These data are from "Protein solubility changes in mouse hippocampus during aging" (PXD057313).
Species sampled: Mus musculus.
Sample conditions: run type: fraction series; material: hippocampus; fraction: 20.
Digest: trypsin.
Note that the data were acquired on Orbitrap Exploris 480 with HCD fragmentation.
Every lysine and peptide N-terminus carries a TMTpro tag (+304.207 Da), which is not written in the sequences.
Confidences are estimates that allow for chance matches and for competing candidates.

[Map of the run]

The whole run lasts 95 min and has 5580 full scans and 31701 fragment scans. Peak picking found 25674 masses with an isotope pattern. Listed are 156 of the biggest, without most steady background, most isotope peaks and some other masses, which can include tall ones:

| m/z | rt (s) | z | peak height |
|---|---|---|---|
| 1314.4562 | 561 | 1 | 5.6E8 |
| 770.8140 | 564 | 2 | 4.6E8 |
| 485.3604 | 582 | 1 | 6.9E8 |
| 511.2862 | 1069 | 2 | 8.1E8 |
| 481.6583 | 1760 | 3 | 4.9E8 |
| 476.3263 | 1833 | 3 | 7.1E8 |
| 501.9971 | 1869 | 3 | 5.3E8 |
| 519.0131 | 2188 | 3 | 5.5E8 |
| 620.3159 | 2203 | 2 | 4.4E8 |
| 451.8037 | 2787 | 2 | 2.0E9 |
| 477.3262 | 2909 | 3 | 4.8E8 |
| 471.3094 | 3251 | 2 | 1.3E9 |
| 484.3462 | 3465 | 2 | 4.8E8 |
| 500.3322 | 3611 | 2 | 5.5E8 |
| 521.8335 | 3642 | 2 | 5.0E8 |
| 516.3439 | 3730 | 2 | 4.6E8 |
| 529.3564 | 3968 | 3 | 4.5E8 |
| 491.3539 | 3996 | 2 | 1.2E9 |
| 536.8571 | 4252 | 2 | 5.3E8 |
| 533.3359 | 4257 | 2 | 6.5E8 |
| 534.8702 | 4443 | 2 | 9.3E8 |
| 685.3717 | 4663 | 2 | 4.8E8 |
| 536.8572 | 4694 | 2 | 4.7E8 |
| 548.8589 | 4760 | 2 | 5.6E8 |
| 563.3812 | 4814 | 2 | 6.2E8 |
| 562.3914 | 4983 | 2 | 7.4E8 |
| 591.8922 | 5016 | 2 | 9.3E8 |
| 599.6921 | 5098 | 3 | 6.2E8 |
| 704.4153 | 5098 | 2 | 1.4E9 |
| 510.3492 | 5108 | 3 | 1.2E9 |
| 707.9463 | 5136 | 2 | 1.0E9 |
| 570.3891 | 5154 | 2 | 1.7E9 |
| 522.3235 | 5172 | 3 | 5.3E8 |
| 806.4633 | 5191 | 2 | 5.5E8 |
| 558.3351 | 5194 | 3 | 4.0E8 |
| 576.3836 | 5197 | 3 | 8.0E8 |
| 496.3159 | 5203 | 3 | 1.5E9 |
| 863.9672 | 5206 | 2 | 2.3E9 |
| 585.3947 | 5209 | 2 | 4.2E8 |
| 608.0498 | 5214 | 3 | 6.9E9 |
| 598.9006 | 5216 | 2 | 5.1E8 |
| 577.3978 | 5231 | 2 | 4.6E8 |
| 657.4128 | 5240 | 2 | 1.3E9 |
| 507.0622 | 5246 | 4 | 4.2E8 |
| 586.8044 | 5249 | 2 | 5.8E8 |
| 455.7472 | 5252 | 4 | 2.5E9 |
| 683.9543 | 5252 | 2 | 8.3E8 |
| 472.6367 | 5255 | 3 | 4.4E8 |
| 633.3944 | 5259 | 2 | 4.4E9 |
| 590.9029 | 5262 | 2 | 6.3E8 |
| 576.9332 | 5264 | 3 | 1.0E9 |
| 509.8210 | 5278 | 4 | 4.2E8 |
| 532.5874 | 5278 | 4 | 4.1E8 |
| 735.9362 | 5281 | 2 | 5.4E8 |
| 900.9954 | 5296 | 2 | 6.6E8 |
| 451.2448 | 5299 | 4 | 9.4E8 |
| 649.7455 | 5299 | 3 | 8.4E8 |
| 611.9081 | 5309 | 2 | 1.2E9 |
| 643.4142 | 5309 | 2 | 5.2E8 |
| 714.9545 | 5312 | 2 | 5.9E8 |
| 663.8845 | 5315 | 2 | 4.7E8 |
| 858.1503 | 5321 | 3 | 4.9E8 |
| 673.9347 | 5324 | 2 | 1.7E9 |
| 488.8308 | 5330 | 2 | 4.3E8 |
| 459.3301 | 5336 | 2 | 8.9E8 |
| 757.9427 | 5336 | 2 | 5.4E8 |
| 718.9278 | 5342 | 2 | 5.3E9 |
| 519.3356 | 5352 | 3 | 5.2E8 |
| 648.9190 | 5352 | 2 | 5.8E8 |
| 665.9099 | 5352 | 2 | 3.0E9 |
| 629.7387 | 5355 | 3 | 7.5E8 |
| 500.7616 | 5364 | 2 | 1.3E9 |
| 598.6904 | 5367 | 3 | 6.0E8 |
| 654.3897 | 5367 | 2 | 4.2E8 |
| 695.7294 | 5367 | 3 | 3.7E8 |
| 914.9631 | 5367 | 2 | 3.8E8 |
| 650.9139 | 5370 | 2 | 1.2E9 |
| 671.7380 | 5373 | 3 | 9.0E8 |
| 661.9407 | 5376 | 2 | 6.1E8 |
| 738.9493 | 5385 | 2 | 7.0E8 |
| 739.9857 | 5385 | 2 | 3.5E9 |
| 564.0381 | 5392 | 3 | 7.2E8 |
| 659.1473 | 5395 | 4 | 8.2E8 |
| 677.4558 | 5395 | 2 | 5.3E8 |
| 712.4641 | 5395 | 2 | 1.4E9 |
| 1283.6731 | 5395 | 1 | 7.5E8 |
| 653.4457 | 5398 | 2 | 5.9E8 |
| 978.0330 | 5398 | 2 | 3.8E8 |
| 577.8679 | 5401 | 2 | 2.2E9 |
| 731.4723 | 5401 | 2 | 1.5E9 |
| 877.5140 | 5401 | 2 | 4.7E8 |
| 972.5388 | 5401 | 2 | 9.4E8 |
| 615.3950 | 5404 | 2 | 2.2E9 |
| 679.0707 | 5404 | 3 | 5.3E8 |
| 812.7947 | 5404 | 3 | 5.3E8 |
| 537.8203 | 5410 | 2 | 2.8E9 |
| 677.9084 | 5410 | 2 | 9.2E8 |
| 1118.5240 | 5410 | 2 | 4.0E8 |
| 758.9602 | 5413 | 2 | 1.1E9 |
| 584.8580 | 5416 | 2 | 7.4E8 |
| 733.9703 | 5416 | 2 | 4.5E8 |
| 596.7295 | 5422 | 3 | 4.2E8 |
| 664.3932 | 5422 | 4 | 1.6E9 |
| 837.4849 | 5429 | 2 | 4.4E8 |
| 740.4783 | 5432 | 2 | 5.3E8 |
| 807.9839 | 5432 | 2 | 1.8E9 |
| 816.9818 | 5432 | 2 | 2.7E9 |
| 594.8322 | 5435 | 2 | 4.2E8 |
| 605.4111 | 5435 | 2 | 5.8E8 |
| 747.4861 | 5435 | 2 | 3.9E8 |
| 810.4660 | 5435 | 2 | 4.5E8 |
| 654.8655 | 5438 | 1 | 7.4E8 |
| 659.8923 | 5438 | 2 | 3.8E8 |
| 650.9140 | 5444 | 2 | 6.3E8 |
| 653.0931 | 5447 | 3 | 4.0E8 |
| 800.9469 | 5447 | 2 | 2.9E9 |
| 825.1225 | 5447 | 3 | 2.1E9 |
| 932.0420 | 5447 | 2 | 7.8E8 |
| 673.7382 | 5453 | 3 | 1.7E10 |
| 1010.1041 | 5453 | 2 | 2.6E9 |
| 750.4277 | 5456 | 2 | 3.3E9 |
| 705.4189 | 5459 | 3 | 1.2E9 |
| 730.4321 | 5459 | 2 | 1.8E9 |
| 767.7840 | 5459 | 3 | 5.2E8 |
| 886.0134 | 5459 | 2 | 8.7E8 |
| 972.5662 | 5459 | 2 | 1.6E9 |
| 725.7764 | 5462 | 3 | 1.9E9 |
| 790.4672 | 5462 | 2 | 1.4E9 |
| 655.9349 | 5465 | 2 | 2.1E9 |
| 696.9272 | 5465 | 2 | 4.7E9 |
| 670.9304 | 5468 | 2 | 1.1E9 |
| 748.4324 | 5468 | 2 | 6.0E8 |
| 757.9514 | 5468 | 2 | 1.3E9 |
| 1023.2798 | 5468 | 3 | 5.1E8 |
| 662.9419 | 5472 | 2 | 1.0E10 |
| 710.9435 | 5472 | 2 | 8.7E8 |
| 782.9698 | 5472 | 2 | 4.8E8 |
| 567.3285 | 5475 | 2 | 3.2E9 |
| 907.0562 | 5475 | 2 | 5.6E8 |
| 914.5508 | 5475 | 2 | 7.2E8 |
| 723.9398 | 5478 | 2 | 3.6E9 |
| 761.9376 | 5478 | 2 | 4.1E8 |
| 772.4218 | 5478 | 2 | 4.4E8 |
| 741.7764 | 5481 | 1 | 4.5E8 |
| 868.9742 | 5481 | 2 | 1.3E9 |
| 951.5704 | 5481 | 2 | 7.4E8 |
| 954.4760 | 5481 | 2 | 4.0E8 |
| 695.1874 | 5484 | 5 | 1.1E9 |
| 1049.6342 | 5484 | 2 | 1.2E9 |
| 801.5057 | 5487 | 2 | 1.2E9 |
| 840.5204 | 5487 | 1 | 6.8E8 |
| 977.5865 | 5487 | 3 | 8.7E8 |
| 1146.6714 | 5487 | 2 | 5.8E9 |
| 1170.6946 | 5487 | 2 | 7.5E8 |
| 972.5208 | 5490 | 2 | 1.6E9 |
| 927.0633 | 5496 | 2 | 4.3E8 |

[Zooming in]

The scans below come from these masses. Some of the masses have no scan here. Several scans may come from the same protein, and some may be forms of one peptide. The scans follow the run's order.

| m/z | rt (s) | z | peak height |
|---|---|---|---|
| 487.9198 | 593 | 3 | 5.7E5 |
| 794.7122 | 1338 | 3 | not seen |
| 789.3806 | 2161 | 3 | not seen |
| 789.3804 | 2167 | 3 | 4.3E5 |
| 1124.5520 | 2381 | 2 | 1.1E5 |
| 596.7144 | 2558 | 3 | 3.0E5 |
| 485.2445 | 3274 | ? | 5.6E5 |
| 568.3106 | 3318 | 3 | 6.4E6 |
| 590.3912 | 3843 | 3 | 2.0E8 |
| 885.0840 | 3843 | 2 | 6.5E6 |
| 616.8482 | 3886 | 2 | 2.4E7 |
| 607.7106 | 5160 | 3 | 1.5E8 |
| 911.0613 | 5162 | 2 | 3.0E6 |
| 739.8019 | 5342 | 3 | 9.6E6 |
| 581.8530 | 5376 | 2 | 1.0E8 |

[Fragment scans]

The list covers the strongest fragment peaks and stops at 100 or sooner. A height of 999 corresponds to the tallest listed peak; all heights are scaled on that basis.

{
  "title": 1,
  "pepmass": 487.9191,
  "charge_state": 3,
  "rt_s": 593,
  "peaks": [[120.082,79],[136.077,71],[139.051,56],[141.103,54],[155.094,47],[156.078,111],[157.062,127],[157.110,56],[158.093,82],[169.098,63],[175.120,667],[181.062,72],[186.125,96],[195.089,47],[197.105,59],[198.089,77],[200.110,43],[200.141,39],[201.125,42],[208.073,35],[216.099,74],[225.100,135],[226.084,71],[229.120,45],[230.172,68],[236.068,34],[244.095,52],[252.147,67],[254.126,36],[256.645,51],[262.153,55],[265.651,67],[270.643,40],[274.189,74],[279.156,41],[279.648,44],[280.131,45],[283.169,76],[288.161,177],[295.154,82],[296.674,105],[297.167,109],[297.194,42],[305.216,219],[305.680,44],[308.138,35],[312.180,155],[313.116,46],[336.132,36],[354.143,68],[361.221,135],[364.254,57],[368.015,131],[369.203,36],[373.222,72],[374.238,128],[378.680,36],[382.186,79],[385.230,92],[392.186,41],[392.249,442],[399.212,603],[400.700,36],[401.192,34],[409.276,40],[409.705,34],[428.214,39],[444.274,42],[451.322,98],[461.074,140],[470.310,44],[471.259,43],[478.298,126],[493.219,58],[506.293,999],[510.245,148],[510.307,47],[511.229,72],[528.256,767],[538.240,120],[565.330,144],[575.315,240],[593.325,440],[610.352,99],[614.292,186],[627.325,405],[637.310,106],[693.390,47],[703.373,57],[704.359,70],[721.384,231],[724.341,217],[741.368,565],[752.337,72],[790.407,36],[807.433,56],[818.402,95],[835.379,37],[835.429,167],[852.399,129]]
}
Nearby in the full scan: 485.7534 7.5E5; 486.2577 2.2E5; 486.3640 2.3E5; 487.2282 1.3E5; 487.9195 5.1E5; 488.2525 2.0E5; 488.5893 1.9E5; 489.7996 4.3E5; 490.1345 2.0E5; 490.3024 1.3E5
Peak labels: 506.293 b2, 528.256 y4, 175.120 y1, 399.212 y3, 741.368 y6, 392.249 b1, 593.325 b3, 627.325 y5, 575.315 b3-H2O, 721.384 b4, 305.216 cleaved tag, 724.341 y6-NH3, 835.429 b5, 312.180 y2, 510.245 y4-H2O, 565.330 a3, 225.100 int. SH, 852.399 y7-NH3, 478.298 a2, 818.402 b5-NH3, 158.093 y1-NH3, 295.154 y2-NH3, 382.186 y3-NH3, 198.089 int. SQ-H2O, 216.099 int. SQ, 511.229 y4-NH3, 704.359 b4-NH3, 354.143 int. ESH, 197.105 int. SH-CO, 364.254 a1, 703.373 b4-H2O, 157.110 y1-H2O, 807.433 a5, 693.390 a4, 229.120 int. VE, 200.110 y3 2+, 201.125 int. VE-CO, 336.132 int. ESH-H2O
Proposed sequence: SNSQNVESHR (prob. 0.99)

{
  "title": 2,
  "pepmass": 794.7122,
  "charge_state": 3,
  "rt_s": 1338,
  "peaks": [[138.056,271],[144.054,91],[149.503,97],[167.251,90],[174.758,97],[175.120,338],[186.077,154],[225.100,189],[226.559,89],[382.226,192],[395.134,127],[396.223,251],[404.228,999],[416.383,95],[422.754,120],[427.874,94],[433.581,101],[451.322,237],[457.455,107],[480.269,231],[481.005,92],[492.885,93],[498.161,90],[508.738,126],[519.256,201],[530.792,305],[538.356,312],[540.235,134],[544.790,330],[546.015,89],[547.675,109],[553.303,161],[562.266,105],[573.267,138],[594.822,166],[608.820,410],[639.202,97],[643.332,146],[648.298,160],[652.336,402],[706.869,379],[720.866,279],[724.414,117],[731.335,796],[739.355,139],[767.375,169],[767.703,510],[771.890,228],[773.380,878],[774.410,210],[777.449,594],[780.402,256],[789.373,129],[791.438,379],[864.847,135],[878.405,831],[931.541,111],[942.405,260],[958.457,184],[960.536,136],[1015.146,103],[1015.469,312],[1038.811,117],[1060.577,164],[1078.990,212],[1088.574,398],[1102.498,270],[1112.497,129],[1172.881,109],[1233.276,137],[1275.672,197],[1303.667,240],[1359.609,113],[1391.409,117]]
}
Peak labels: 404.228 y4, 773.380 p-CH4SO 3+, 878.405 y8-CH4SO, 731.335 y7-CH4SO, 608.820 b9 2+, 652.336 b10 2+, 1088.574 b8, 791.438 b5, 175.120 y1, 544.790 b8 2+, 1015.469 y9-CH4SO, 720.866 b11 2+, 1102.498 y10-CH4SO, 942.405 y8, 396.223 b5 2+, 1303.667 b10, 480.269 b7 2+, 774.410 b5-NH3, 519.256 y5, 1275.672 a10, 1060.577 a8, 648.298 y6, 643.332 b10-H2O 2+, 540.235 y9 2+, 1359.609 y12-CH4SO
Proposed sequence: RGSGEPAEQSHFM(ox)EDGTAR (prob. 0.99)

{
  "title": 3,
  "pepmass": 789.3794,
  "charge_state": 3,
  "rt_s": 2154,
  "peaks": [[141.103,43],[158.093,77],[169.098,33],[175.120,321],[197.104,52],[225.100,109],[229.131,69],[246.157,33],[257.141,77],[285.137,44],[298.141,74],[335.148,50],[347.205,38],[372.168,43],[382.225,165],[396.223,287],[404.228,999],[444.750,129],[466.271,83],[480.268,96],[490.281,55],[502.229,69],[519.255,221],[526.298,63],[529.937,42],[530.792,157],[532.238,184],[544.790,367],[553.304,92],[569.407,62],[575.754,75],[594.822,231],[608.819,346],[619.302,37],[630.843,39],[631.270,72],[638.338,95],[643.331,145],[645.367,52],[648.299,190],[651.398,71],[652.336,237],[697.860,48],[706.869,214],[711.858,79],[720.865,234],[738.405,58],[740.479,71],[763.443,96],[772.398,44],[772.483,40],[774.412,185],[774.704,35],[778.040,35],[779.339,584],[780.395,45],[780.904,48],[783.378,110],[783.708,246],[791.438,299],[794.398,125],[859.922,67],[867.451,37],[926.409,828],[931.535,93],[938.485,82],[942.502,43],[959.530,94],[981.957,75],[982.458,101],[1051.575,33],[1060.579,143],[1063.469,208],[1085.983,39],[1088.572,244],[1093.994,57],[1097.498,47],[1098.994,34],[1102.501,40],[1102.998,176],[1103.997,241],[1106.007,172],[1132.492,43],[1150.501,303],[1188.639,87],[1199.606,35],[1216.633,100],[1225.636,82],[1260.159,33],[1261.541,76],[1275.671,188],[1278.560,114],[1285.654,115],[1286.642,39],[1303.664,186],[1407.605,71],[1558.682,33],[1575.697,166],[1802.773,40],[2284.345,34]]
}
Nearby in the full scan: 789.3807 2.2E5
Compared with scan 2, this peptide measures about 16.00 Da lighter. Recurring here: scan 2's b9 2+, b10, b10 2+, b11 2+, y1, y4, y5 and y6. Moved by the same mass, divided by the ion's charge: scan 2's y8 to 926.409, y9 2+ to 532.238.
Peak labels: 404.228 y4, 926.409 y8, 779.339 y7, 544.790 b8 2+, 608.819 b9 2+, 175.120 y1, 1150.501 y10, 791.438 b5, 396.223 b5 2+, 783.708 p-NH3 3+, 1088.572 b8, 652.336 b10 2+, 720.865 b11 2+, 519.255 y5, 1063.469 y9, 648.299 y6, 1275.671 a10, 1303.664 b10, 774.412 b5-NH3, 532.238 y9 2+, 1575.697 y14, 643.331 b10-H2O 2+, 1060.579 a8, 444.750 b6 2+, 794.398 b12 2+, 1285.654 b10-H2O, 1278.560 y11, 783.378 p-H2O 3+, 225.100 int. SH, 982.458 b15 2+ 13C, 1216.633 b9, 763.443 a5, 480.268 b7 2+, 959.530 b7, 931.535 a7, 1188.639 a9, 711.858 b11-H2O 2+, 257.141 int. HF-CO, 158.093 y1-NH3, 1261.541 y11-NH3, 575.754 y10 2+, 981.957 b15 2+, 298.141 int. EPA, 631.270 y6-NH3, 1407.605 y12, 502.229 y5-NH3, 229.131 y2-NH3, 859.922 b13 2+, 197.104 int. SH-CO, 645.367 b4-NH3, 285.137 int. HF, 141.103 int. PA-CO, 1132.492 y10-H2O, 942.502 b7-NH3, 372.168 int. SHF, 1286.642 b10-NH3, 347.205 y3, 1199.606 b9-NH3, 169.098 int. PA, 1558.682 y14-NH3, 246.157 y2
Proposed sequence: RGSGEPAEQSHFMEDGTAR (prob. 0.99)

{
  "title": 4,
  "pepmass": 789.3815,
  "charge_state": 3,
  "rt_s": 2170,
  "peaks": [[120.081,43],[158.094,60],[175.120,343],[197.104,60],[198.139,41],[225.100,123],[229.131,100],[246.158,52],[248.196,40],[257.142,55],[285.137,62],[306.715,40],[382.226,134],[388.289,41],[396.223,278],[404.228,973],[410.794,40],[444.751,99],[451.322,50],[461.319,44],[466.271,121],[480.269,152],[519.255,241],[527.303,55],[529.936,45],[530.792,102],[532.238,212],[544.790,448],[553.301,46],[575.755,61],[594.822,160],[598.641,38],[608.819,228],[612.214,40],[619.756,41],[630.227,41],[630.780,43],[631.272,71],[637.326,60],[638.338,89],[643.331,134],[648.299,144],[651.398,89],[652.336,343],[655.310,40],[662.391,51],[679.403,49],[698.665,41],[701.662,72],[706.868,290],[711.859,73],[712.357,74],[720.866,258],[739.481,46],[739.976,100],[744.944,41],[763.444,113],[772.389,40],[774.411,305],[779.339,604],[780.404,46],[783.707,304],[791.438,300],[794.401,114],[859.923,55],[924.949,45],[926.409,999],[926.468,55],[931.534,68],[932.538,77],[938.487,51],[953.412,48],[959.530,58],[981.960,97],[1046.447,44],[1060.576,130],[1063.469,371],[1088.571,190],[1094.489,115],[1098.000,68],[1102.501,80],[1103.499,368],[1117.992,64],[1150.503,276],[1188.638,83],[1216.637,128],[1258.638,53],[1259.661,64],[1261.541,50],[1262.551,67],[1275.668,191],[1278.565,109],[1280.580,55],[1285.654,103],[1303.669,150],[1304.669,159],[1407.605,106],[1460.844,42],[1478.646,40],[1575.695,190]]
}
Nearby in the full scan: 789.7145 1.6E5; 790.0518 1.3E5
The same precursor as scan 3 and at about the same time. The peaks in common include that scan's y8, y9, y9 2+, y10, y10 2+, y11, y12 and y14.
Peak labels: 926.409 y8, 404.228 y4, 779.339 y7, 544.790 b8 2+, 1063.469 y9, 175.120 y1, 652.336 b10 2+, 774.411 b5-NH3, 783.707 p-NH3 3+, 791.438 b5, 396.223 b5 2+, 1150.503 y10, 720.866 b11 2+, 519.255 y5, 608.819 b9 2+, 532.238 y9 2+, 1275.668 a10, 1575.695 y14, 1088.571 b8, 1304.669 b10 13C, 480.269 b7 2+, 1303.669 b10, 648.299 y6, 643.331 b10-H2O 2+, 1060.576 a8, 1216.637 b9, 225.100 int. SH, 794.401 b12 2+, 763.444 a5, 1278.565 y11, 1407.605 y12, 1285.654 b10-H2O, 229.131 y2-NH3, 444.751 b6 2+, 981.960 b15 2+, 1188.638 a9, 932.538 a7 13C, 712.357 b11-NH3 2+, 711.859 b11-H2O 2+, 631.272 y6-NH3, 931.534 a7, 1262.551 y11-NH3 13C, 285.137 int. HF, 575.755 y10 2+, 197.104 int. SH-CO, 158.094 y1-NH3, 959.530 b7, 859.923 b13 2+, 257.142 int. HF-CO, 246.158 y2, 662.391 b4, 1261.541 y11-NH3, 953.412 y18 2+, 1046.447 y9-NH3, 461.319 b1, 120.081 F immonium, 630.780 y11-H2O 2+, 1478.646 y13
Proposed sequence: RGSGEPAEQSHFMEDGTAR (prob. 0.99)

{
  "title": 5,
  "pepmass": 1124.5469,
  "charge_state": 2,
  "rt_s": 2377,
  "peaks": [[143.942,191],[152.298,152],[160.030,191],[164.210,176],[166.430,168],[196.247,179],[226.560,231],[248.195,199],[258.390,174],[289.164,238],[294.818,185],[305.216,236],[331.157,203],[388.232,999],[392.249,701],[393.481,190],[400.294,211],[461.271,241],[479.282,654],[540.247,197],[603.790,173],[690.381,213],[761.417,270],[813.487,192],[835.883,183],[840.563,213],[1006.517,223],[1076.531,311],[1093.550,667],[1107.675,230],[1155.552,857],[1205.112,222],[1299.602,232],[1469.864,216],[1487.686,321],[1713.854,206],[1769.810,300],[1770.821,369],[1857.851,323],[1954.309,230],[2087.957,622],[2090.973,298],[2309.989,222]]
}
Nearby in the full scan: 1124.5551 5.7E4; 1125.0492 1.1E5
Peak labels: 388.232 y4, 1155.552 y12, 392.249 b1, 1093.550 b10, 479.282 b2, 1770.821 y20 13C, 1487.686 y16, 1769.810 y20, 761.417 b6, 461.271 b2-H2O, 289.164 y3, 305.216 cleaved tag, 1299.602 y14, 1006.517 b9, 690.381 b5
Proposed sequence: SSPGGASTGSPGPGSQEDVGGR (prob. 0.90)

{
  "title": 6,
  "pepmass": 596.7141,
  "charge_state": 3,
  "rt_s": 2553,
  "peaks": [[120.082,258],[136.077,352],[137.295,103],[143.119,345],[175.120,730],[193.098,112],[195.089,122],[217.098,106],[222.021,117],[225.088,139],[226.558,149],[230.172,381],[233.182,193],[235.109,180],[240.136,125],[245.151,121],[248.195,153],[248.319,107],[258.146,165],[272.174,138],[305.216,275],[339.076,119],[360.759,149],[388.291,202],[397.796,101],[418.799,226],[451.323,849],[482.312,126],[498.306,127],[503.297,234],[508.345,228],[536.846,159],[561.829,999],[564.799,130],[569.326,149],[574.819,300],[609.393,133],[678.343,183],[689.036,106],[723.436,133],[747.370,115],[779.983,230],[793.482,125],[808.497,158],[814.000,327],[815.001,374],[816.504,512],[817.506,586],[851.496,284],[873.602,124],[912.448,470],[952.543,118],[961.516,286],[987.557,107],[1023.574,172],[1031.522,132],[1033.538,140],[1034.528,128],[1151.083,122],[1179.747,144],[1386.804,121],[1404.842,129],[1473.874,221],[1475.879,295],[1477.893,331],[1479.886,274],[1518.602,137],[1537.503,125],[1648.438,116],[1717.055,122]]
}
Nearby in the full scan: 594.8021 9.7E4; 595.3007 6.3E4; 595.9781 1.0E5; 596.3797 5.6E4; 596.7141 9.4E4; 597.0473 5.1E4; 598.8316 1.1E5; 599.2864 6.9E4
Peak labels: 451.323 y1, 851.496 y6, 305.216 cleaved tag, 508.345 y2, 418.799 b2 2+, 1179.747 b6, 723.436 y4, 609.393 y3, 952.543 y7
Proposed sequence: KVTGANTGK (prob. 0.90)

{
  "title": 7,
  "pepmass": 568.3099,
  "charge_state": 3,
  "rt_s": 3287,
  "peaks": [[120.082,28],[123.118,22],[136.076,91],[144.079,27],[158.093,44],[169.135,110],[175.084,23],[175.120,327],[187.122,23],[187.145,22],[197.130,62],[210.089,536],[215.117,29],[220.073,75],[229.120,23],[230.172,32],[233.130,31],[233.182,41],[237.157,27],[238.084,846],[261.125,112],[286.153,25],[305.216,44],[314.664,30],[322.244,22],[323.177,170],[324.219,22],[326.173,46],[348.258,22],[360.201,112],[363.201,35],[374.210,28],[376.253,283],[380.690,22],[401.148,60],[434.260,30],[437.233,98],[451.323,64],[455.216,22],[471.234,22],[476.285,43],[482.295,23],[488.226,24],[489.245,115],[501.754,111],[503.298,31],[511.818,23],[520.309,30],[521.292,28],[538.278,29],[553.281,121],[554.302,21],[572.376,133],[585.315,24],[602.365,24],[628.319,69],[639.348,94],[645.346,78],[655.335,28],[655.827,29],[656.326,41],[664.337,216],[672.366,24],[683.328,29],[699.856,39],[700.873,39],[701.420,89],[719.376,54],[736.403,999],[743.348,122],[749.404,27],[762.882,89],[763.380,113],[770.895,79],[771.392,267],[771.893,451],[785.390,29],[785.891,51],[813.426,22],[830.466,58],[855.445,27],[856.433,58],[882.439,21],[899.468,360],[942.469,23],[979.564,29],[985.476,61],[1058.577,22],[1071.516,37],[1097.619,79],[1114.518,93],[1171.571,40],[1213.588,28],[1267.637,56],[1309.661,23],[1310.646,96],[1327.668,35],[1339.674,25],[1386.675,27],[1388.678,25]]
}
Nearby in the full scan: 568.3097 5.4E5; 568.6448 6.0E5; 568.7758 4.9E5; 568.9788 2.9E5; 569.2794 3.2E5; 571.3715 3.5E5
Peak labels: 175.120 y1, 376.253 b1, 664.337 y11 2+, 323.177 y5 2+, 572.376 b3, 743.348 y6-NH3, 489.245 y4, 360.201 y3, 501.754 y8 2+, 437.233 y7 2+, 1310.646 y11-NH3, 1114.518 y9-NH3, 701.420 b4, 645.346 y5, 628.319 y5-NH3, 985.476 y8-NH3, 856.433 y7-NH3, 830.466 b5, 326.173 int. PVE, 305.216 cleaved tag, 158.093 y1-NH3, 656.326 y11-NH3 2+ 13C, 700.873 b10 2+, 1327.668 y11, 314.664 y5-NH3 2+, 683.328 int. PVEELD, 655.827 y11-NH3 2+, 1213.588 y10-NH3, 655.335 y11-H2O 2+, 855.445 y7-H2O, 286.153 y2-NH3, 672.366 b9 2+, 1309.661 y11-H2O, 380.690 y6 2+, 1058.577 b7, 455.216 int. PVEE, 348.258 a1, 471.234 y4-H2O
Proposed sequence: APVEELDREGQR (prob. 0.99)

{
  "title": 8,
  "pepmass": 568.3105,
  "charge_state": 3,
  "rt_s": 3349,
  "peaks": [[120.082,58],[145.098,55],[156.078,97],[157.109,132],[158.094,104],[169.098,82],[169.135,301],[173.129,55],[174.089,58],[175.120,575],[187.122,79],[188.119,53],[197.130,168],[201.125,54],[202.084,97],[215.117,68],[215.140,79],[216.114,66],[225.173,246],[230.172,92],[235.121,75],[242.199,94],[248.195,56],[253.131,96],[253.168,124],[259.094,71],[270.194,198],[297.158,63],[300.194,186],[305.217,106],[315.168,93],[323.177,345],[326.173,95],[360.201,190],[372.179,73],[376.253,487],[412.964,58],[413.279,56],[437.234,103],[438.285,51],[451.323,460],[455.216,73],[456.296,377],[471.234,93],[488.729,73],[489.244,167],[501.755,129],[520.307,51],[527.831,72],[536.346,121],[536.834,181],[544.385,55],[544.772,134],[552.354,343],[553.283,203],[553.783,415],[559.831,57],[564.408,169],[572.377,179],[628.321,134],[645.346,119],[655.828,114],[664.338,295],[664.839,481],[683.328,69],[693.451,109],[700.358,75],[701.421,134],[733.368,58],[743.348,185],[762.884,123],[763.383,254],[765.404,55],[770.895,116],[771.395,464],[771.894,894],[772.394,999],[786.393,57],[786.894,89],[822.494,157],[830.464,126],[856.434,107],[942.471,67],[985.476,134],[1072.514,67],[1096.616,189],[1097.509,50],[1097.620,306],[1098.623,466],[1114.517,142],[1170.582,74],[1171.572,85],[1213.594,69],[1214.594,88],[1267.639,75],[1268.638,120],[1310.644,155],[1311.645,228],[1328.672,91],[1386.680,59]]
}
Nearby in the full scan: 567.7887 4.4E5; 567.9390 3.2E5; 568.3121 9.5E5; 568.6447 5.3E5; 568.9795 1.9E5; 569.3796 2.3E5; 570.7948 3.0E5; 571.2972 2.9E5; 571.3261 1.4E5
Same precursor as scan 7. The peaks in common include that scan's y1, y3, y4, y5, y5 2+, y7 2+, y8 2+ and y11 2+.
Peak labels: 175.120 y1, 376.253 b1, 323.177 y5 2+, 664.338 y11 2+, 1311.645 y11-NH3 13C, 360.201 y3, 743.348 y6-NH3, 572.377 b3, 489.244 y4, 1310.644 y11-NH3, 1114.517 y9-NH3, 628.321 y5-NH3, 985.476 y8-NH3, 701.421 b4, 157.109 y1-H2O, 501.755 y8 2+, 830.464 b5, 645.346 y5, 655.828 y11-NH3 2+, 856.434 y7-NH3, 305.217 cleaved tag, 158.094 y1-NH3, 437.234 y7 2+, 326.173 int. PVE, 471.234 y4-H2O, 1214.594 y10-NH3 13C, 372.179 y6-NH3 2+, 455.216 int. PVEE, 1213.594 y10-NH3, 683.328 int. PVEELD, 544.385 a3
Proposed sequence: APVEELDREGQR (prob. 0.99)

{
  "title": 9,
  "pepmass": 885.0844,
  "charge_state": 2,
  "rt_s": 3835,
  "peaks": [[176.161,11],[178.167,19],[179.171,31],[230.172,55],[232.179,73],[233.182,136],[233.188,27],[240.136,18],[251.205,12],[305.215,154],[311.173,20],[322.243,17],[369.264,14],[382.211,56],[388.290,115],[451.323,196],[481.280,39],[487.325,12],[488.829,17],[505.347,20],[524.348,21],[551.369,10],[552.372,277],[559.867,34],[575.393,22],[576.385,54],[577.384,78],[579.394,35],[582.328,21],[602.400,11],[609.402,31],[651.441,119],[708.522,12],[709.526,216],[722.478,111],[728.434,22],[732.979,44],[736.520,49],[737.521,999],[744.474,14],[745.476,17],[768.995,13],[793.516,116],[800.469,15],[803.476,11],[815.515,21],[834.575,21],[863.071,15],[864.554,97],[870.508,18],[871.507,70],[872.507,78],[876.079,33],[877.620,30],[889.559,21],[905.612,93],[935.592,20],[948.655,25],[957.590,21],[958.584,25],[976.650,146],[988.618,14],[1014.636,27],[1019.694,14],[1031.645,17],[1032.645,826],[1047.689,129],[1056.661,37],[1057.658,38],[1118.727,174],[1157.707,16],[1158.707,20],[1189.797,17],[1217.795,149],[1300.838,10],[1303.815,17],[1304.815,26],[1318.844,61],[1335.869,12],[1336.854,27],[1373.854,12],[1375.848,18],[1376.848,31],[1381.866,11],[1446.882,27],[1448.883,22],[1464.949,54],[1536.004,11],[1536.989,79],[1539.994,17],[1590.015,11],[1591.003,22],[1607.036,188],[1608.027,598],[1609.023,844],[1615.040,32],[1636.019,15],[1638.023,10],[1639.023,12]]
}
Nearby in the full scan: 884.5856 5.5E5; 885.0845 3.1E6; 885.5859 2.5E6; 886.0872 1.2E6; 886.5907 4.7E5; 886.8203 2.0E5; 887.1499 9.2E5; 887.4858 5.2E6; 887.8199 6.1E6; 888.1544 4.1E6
Peak labels: 737.521 b1, 1032.645 y8, 552.372 y2, 709.526 a1, 451.323 y1, 1118.727 b6, 305.215 cleaved tag, 1217.795 b7, 976.650 b4, 1047.689 b5, 651.441 y3, 793.516 y5, 722.478 y4, 864.554 y6, 905.612 b3, 1318.844 b8, 382.211 int. PAAAA, 481.280 int. PAAAAV, 559.867 b6 2+, 876.079 p-H2O 2+, 609.402 b7 2+, 877.620 a3, 1014.636 y8-H2O, 948.655 a4, 524.348 b5 2+, 834.575 b2, 935.592 y7, 311.173 int. PAAA, 240.136 int. PAA, 488.829 b4 2+, 1189.797 a7, 1019.694 a5, 1300.838 b8-H2O
Proposed sequence: KPAAAAVTK (prob. 0.99)

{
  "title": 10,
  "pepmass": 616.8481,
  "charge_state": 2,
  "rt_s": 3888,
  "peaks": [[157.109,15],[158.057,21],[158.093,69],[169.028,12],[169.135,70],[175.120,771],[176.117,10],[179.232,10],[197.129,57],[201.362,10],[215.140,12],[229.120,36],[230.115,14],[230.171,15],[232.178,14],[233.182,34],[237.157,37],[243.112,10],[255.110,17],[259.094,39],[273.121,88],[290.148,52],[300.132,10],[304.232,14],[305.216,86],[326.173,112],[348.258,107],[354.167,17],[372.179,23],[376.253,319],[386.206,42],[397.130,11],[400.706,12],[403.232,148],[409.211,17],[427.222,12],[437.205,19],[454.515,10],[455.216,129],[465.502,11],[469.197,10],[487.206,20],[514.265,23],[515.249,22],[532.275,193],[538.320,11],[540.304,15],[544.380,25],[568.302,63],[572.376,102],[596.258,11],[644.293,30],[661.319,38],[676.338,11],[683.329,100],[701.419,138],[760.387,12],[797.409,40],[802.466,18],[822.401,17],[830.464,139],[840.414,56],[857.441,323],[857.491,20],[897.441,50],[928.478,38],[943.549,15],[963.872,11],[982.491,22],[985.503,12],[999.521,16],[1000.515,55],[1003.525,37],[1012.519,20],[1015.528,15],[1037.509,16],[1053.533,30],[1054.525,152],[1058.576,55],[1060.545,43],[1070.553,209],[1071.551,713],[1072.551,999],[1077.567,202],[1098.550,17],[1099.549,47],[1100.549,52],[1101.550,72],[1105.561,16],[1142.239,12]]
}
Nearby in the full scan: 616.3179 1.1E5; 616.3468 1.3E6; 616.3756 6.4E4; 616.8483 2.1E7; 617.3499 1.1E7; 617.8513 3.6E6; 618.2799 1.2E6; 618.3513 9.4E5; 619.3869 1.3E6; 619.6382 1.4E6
Compared with scan 7, this peptide measures about 470.23 Da lighter. Recurring here: that scan's b1, b3, b4, b5, b7 and y1. Moved by the same mass: that scan's y11 to 857.441 (y7 here).
Peak labels: 175.120 y1, 857.441 y7, 376.253 b1, 532.275 y4, 403.232 y3, 830.464 b5, 701.419 b4, 455.216 int. PVEE, 326.173 int. PVE, 348.258 a1, 572.376 b3, 683.329 int. PVEELD, 273.121 y2-NH3, 305.216 cleaved tag, 169.135 int. PV-CO, 158.093 y1-NH3, 568.302 int. PVEEL, 197.129 int. PV, 840.414 y7-NH3, 1058.576 b7, 290.148 y2, 386.206 y3-NH3, 259.094 int. EE, 661.319 y5, 229.120 int. VE, 644.293 y5-NH3, 544.380 a3, 372.179 int. EEL, 514.265 y4-H2O, 515.249 y4-NH3, 487.206 int. EELD, 802.466 a5, 354.167 int. EEL-H2O, 157.109 y1-H2O, 943.549 b6, 760.387 y6
Proposed sequence: APVEELDR (prob. 0.99)

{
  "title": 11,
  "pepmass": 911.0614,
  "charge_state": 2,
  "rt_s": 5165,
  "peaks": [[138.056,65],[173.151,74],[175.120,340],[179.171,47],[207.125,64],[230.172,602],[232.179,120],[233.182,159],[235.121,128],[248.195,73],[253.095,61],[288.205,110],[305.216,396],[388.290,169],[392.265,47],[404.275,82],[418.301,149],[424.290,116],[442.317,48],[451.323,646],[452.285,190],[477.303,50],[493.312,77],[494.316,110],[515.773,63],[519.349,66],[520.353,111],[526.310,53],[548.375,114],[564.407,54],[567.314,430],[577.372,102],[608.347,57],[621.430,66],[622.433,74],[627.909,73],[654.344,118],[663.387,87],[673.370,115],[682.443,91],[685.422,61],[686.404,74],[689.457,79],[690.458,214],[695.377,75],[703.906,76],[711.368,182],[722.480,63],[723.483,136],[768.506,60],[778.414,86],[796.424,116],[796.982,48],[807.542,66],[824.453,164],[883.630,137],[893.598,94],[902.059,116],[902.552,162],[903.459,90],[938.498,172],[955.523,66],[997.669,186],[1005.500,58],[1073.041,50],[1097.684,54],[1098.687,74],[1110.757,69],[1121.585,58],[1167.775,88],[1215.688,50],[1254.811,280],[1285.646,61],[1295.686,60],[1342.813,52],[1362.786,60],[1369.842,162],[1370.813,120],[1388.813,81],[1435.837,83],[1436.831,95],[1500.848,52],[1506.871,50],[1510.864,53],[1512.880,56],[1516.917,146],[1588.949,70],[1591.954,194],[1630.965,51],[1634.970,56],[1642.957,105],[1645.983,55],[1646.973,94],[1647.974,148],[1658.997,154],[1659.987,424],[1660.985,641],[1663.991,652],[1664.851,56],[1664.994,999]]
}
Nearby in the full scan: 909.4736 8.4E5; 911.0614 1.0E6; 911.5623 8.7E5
Peak labels: 451.323 y1, 567.314 b2, 305.216 cleaved tag, 1254.811 y6, 452.285 b1, 997.669 y3, 711.368 b4, 938.498 b6, 824.453 b5, 902.552 p-NH3 2+, 1369.842 y7, 883.630 y2, 1370.813 b7, 654.344 b3, 424.290 a1, 902.059 p-H2O 2+, 1167.775 y5, 627.909 y6 2+, 1110.757 y4, 685.422 y7 2+, 1342.813 a7
Proposed sequence: FDSGLNKK (prob. 0.99)

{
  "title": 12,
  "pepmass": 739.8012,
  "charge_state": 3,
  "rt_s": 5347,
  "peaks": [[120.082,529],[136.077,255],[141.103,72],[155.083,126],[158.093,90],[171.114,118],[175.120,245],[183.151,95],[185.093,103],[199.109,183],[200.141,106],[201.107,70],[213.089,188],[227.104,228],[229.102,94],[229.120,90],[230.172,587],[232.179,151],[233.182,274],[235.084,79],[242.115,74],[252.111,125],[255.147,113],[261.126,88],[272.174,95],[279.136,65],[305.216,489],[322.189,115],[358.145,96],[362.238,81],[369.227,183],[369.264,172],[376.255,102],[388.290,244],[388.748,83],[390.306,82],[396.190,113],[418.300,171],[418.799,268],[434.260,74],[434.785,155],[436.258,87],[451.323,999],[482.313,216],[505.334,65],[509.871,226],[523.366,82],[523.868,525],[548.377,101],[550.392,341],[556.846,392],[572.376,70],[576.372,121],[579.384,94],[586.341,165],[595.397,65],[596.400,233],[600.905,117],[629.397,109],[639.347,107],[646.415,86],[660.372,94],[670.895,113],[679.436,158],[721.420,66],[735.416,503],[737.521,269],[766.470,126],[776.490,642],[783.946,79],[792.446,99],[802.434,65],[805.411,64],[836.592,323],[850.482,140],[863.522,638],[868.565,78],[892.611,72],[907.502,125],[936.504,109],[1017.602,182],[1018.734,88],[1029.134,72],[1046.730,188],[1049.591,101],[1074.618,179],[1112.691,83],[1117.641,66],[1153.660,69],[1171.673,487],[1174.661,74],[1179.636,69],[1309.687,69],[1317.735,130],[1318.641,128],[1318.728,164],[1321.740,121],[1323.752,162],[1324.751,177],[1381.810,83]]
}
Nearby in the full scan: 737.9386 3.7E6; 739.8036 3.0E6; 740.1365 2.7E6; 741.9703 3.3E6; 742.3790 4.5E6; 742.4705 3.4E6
Peak labels: 451.323 y1, 776.490 y4, 863.522 y5, 523.868 b4 2+, 305.216 cleaved tag, 1171.673 y9, 550.392 y2, 836.592 b2, 737.521 b1, 418.799 b2 2+, 1046.730 b4, 1017.602 y7, 1074.618 y8, 369.264 b1 2+, 586.341 y9 2+, 679.436 y3, 600.905 b6 2+, 396.190 int. PGPGS, 1018.734 a4, 1381.810 y11, 388.748 y4 2+, 242.115 int. PGS, 1153.660 y9-H2O
Proposed sequence: KVPLPGPGSPEVK (prob. 0.99)

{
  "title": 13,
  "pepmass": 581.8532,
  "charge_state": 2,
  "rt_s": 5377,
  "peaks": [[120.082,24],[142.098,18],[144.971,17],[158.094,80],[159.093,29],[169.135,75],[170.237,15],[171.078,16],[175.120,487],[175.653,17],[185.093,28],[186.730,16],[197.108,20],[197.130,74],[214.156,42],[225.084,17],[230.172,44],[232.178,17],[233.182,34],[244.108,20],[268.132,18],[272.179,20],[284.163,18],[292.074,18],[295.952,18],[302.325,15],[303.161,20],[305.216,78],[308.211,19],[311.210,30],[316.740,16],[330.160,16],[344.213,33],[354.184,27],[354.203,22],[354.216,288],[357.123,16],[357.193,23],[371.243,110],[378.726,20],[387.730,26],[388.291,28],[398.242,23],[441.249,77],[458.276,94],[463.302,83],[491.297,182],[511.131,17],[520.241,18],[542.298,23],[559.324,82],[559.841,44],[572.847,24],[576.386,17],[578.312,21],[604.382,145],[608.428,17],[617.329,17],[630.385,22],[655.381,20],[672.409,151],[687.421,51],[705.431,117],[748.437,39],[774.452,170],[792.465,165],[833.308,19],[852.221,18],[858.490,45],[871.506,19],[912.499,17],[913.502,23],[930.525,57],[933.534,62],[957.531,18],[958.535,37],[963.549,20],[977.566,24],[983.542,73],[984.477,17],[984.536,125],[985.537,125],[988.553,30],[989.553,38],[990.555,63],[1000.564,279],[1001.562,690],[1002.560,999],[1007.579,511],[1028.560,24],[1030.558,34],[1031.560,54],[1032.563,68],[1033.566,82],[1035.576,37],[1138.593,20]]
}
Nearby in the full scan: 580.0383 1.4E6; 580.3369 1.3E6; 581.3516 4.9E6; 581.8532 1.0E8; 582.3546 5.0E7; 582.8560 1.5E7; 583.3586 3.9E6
Peak labels: 175.120 y1, 354.216 y3-NH3, 491.297 b1, 774.452 b4-H2O, 792.465 b4, 672.409 y6, 604.382 b2, 705.431 b3, 371.243 y3, 458.276 y4, 463.302 a1, 559.324 y5, 158.094 y1-NH3, 305.216 cleaved tag, 441.249 y4-NH3, 687.421 b3-H2O, 159.093 W immonium, 572.847 p-H2O 2+, 542.298 y5-NH3, 655.381 y6-NH3, 871.506 b5-H2O, 284.163 int. SPV, 576.386 a2
Proposed sequence: WLTSPVR (prob. 0.98)

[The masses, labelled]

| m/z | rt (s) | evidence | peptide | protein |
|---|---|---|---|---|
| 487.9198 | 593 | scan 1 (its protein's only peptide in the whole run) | SNSQNVESHR | Arhgef26 (rests on one peptide) |
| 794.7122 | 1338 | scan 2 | RGSGEPAEQSHFM(ox)EDGTAR | Caskin1 |
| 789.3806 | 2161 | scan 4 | RGSGEPAEQSHFMEDGTAR | Caskin1 |
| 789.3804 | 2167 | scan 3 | RGSGEPAEQSHFMEDGTAR | Caskin1 |
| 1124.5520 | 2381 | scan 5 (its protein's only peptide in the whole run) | SSPGGASTGSPGPGSQEDVGGR | Mtcl1 (rests on one peptide) |
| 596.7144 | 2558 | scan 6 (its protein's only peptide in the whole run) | KVTGANTGK | Rps6kb1 (rests on one peptide) |
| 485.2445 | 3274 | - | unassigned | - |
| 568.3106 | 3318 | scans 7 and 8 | APVEELDREGQR | Kalrn |
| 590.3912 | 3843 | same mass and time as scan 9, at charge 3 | KPAAAAVTK | H1-2 |
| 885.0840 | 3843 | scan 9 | KPAAAAVTK | H1-2 |
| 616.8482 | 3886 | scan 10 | APVEELDR | Kalrn |
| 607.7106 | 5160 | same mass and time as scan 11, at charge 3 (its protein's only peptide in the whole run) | FDSGLNKK | Atp1b3 (rests on one peptide) |
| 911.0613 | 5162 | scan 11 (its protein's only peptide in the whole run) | FDSGLNKK | Atp1b3 (rests on one peptide) |
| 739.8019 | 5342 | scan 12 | KVPLPGPGSPEVK | Caskin1 |
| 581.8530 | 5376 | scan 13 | WLTSPVR | Kalrn (or a close relative) |

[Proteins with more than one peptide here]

- Scans 2, 3, 4 and 12: 2 peptides of Caskin-1 (Caskin1, Q6P9K8). These scans cover residues 1081-1099 and 1251-1263 of its 1431 residues.
- Scans 7, 8, 10 and 13: 3 peptides of Kalirin (Kalrn, A2CG49). These scans cover residues 222-233 and 1742-1748 of its 2964 residues. 1 of the peptides could also come from a close relative.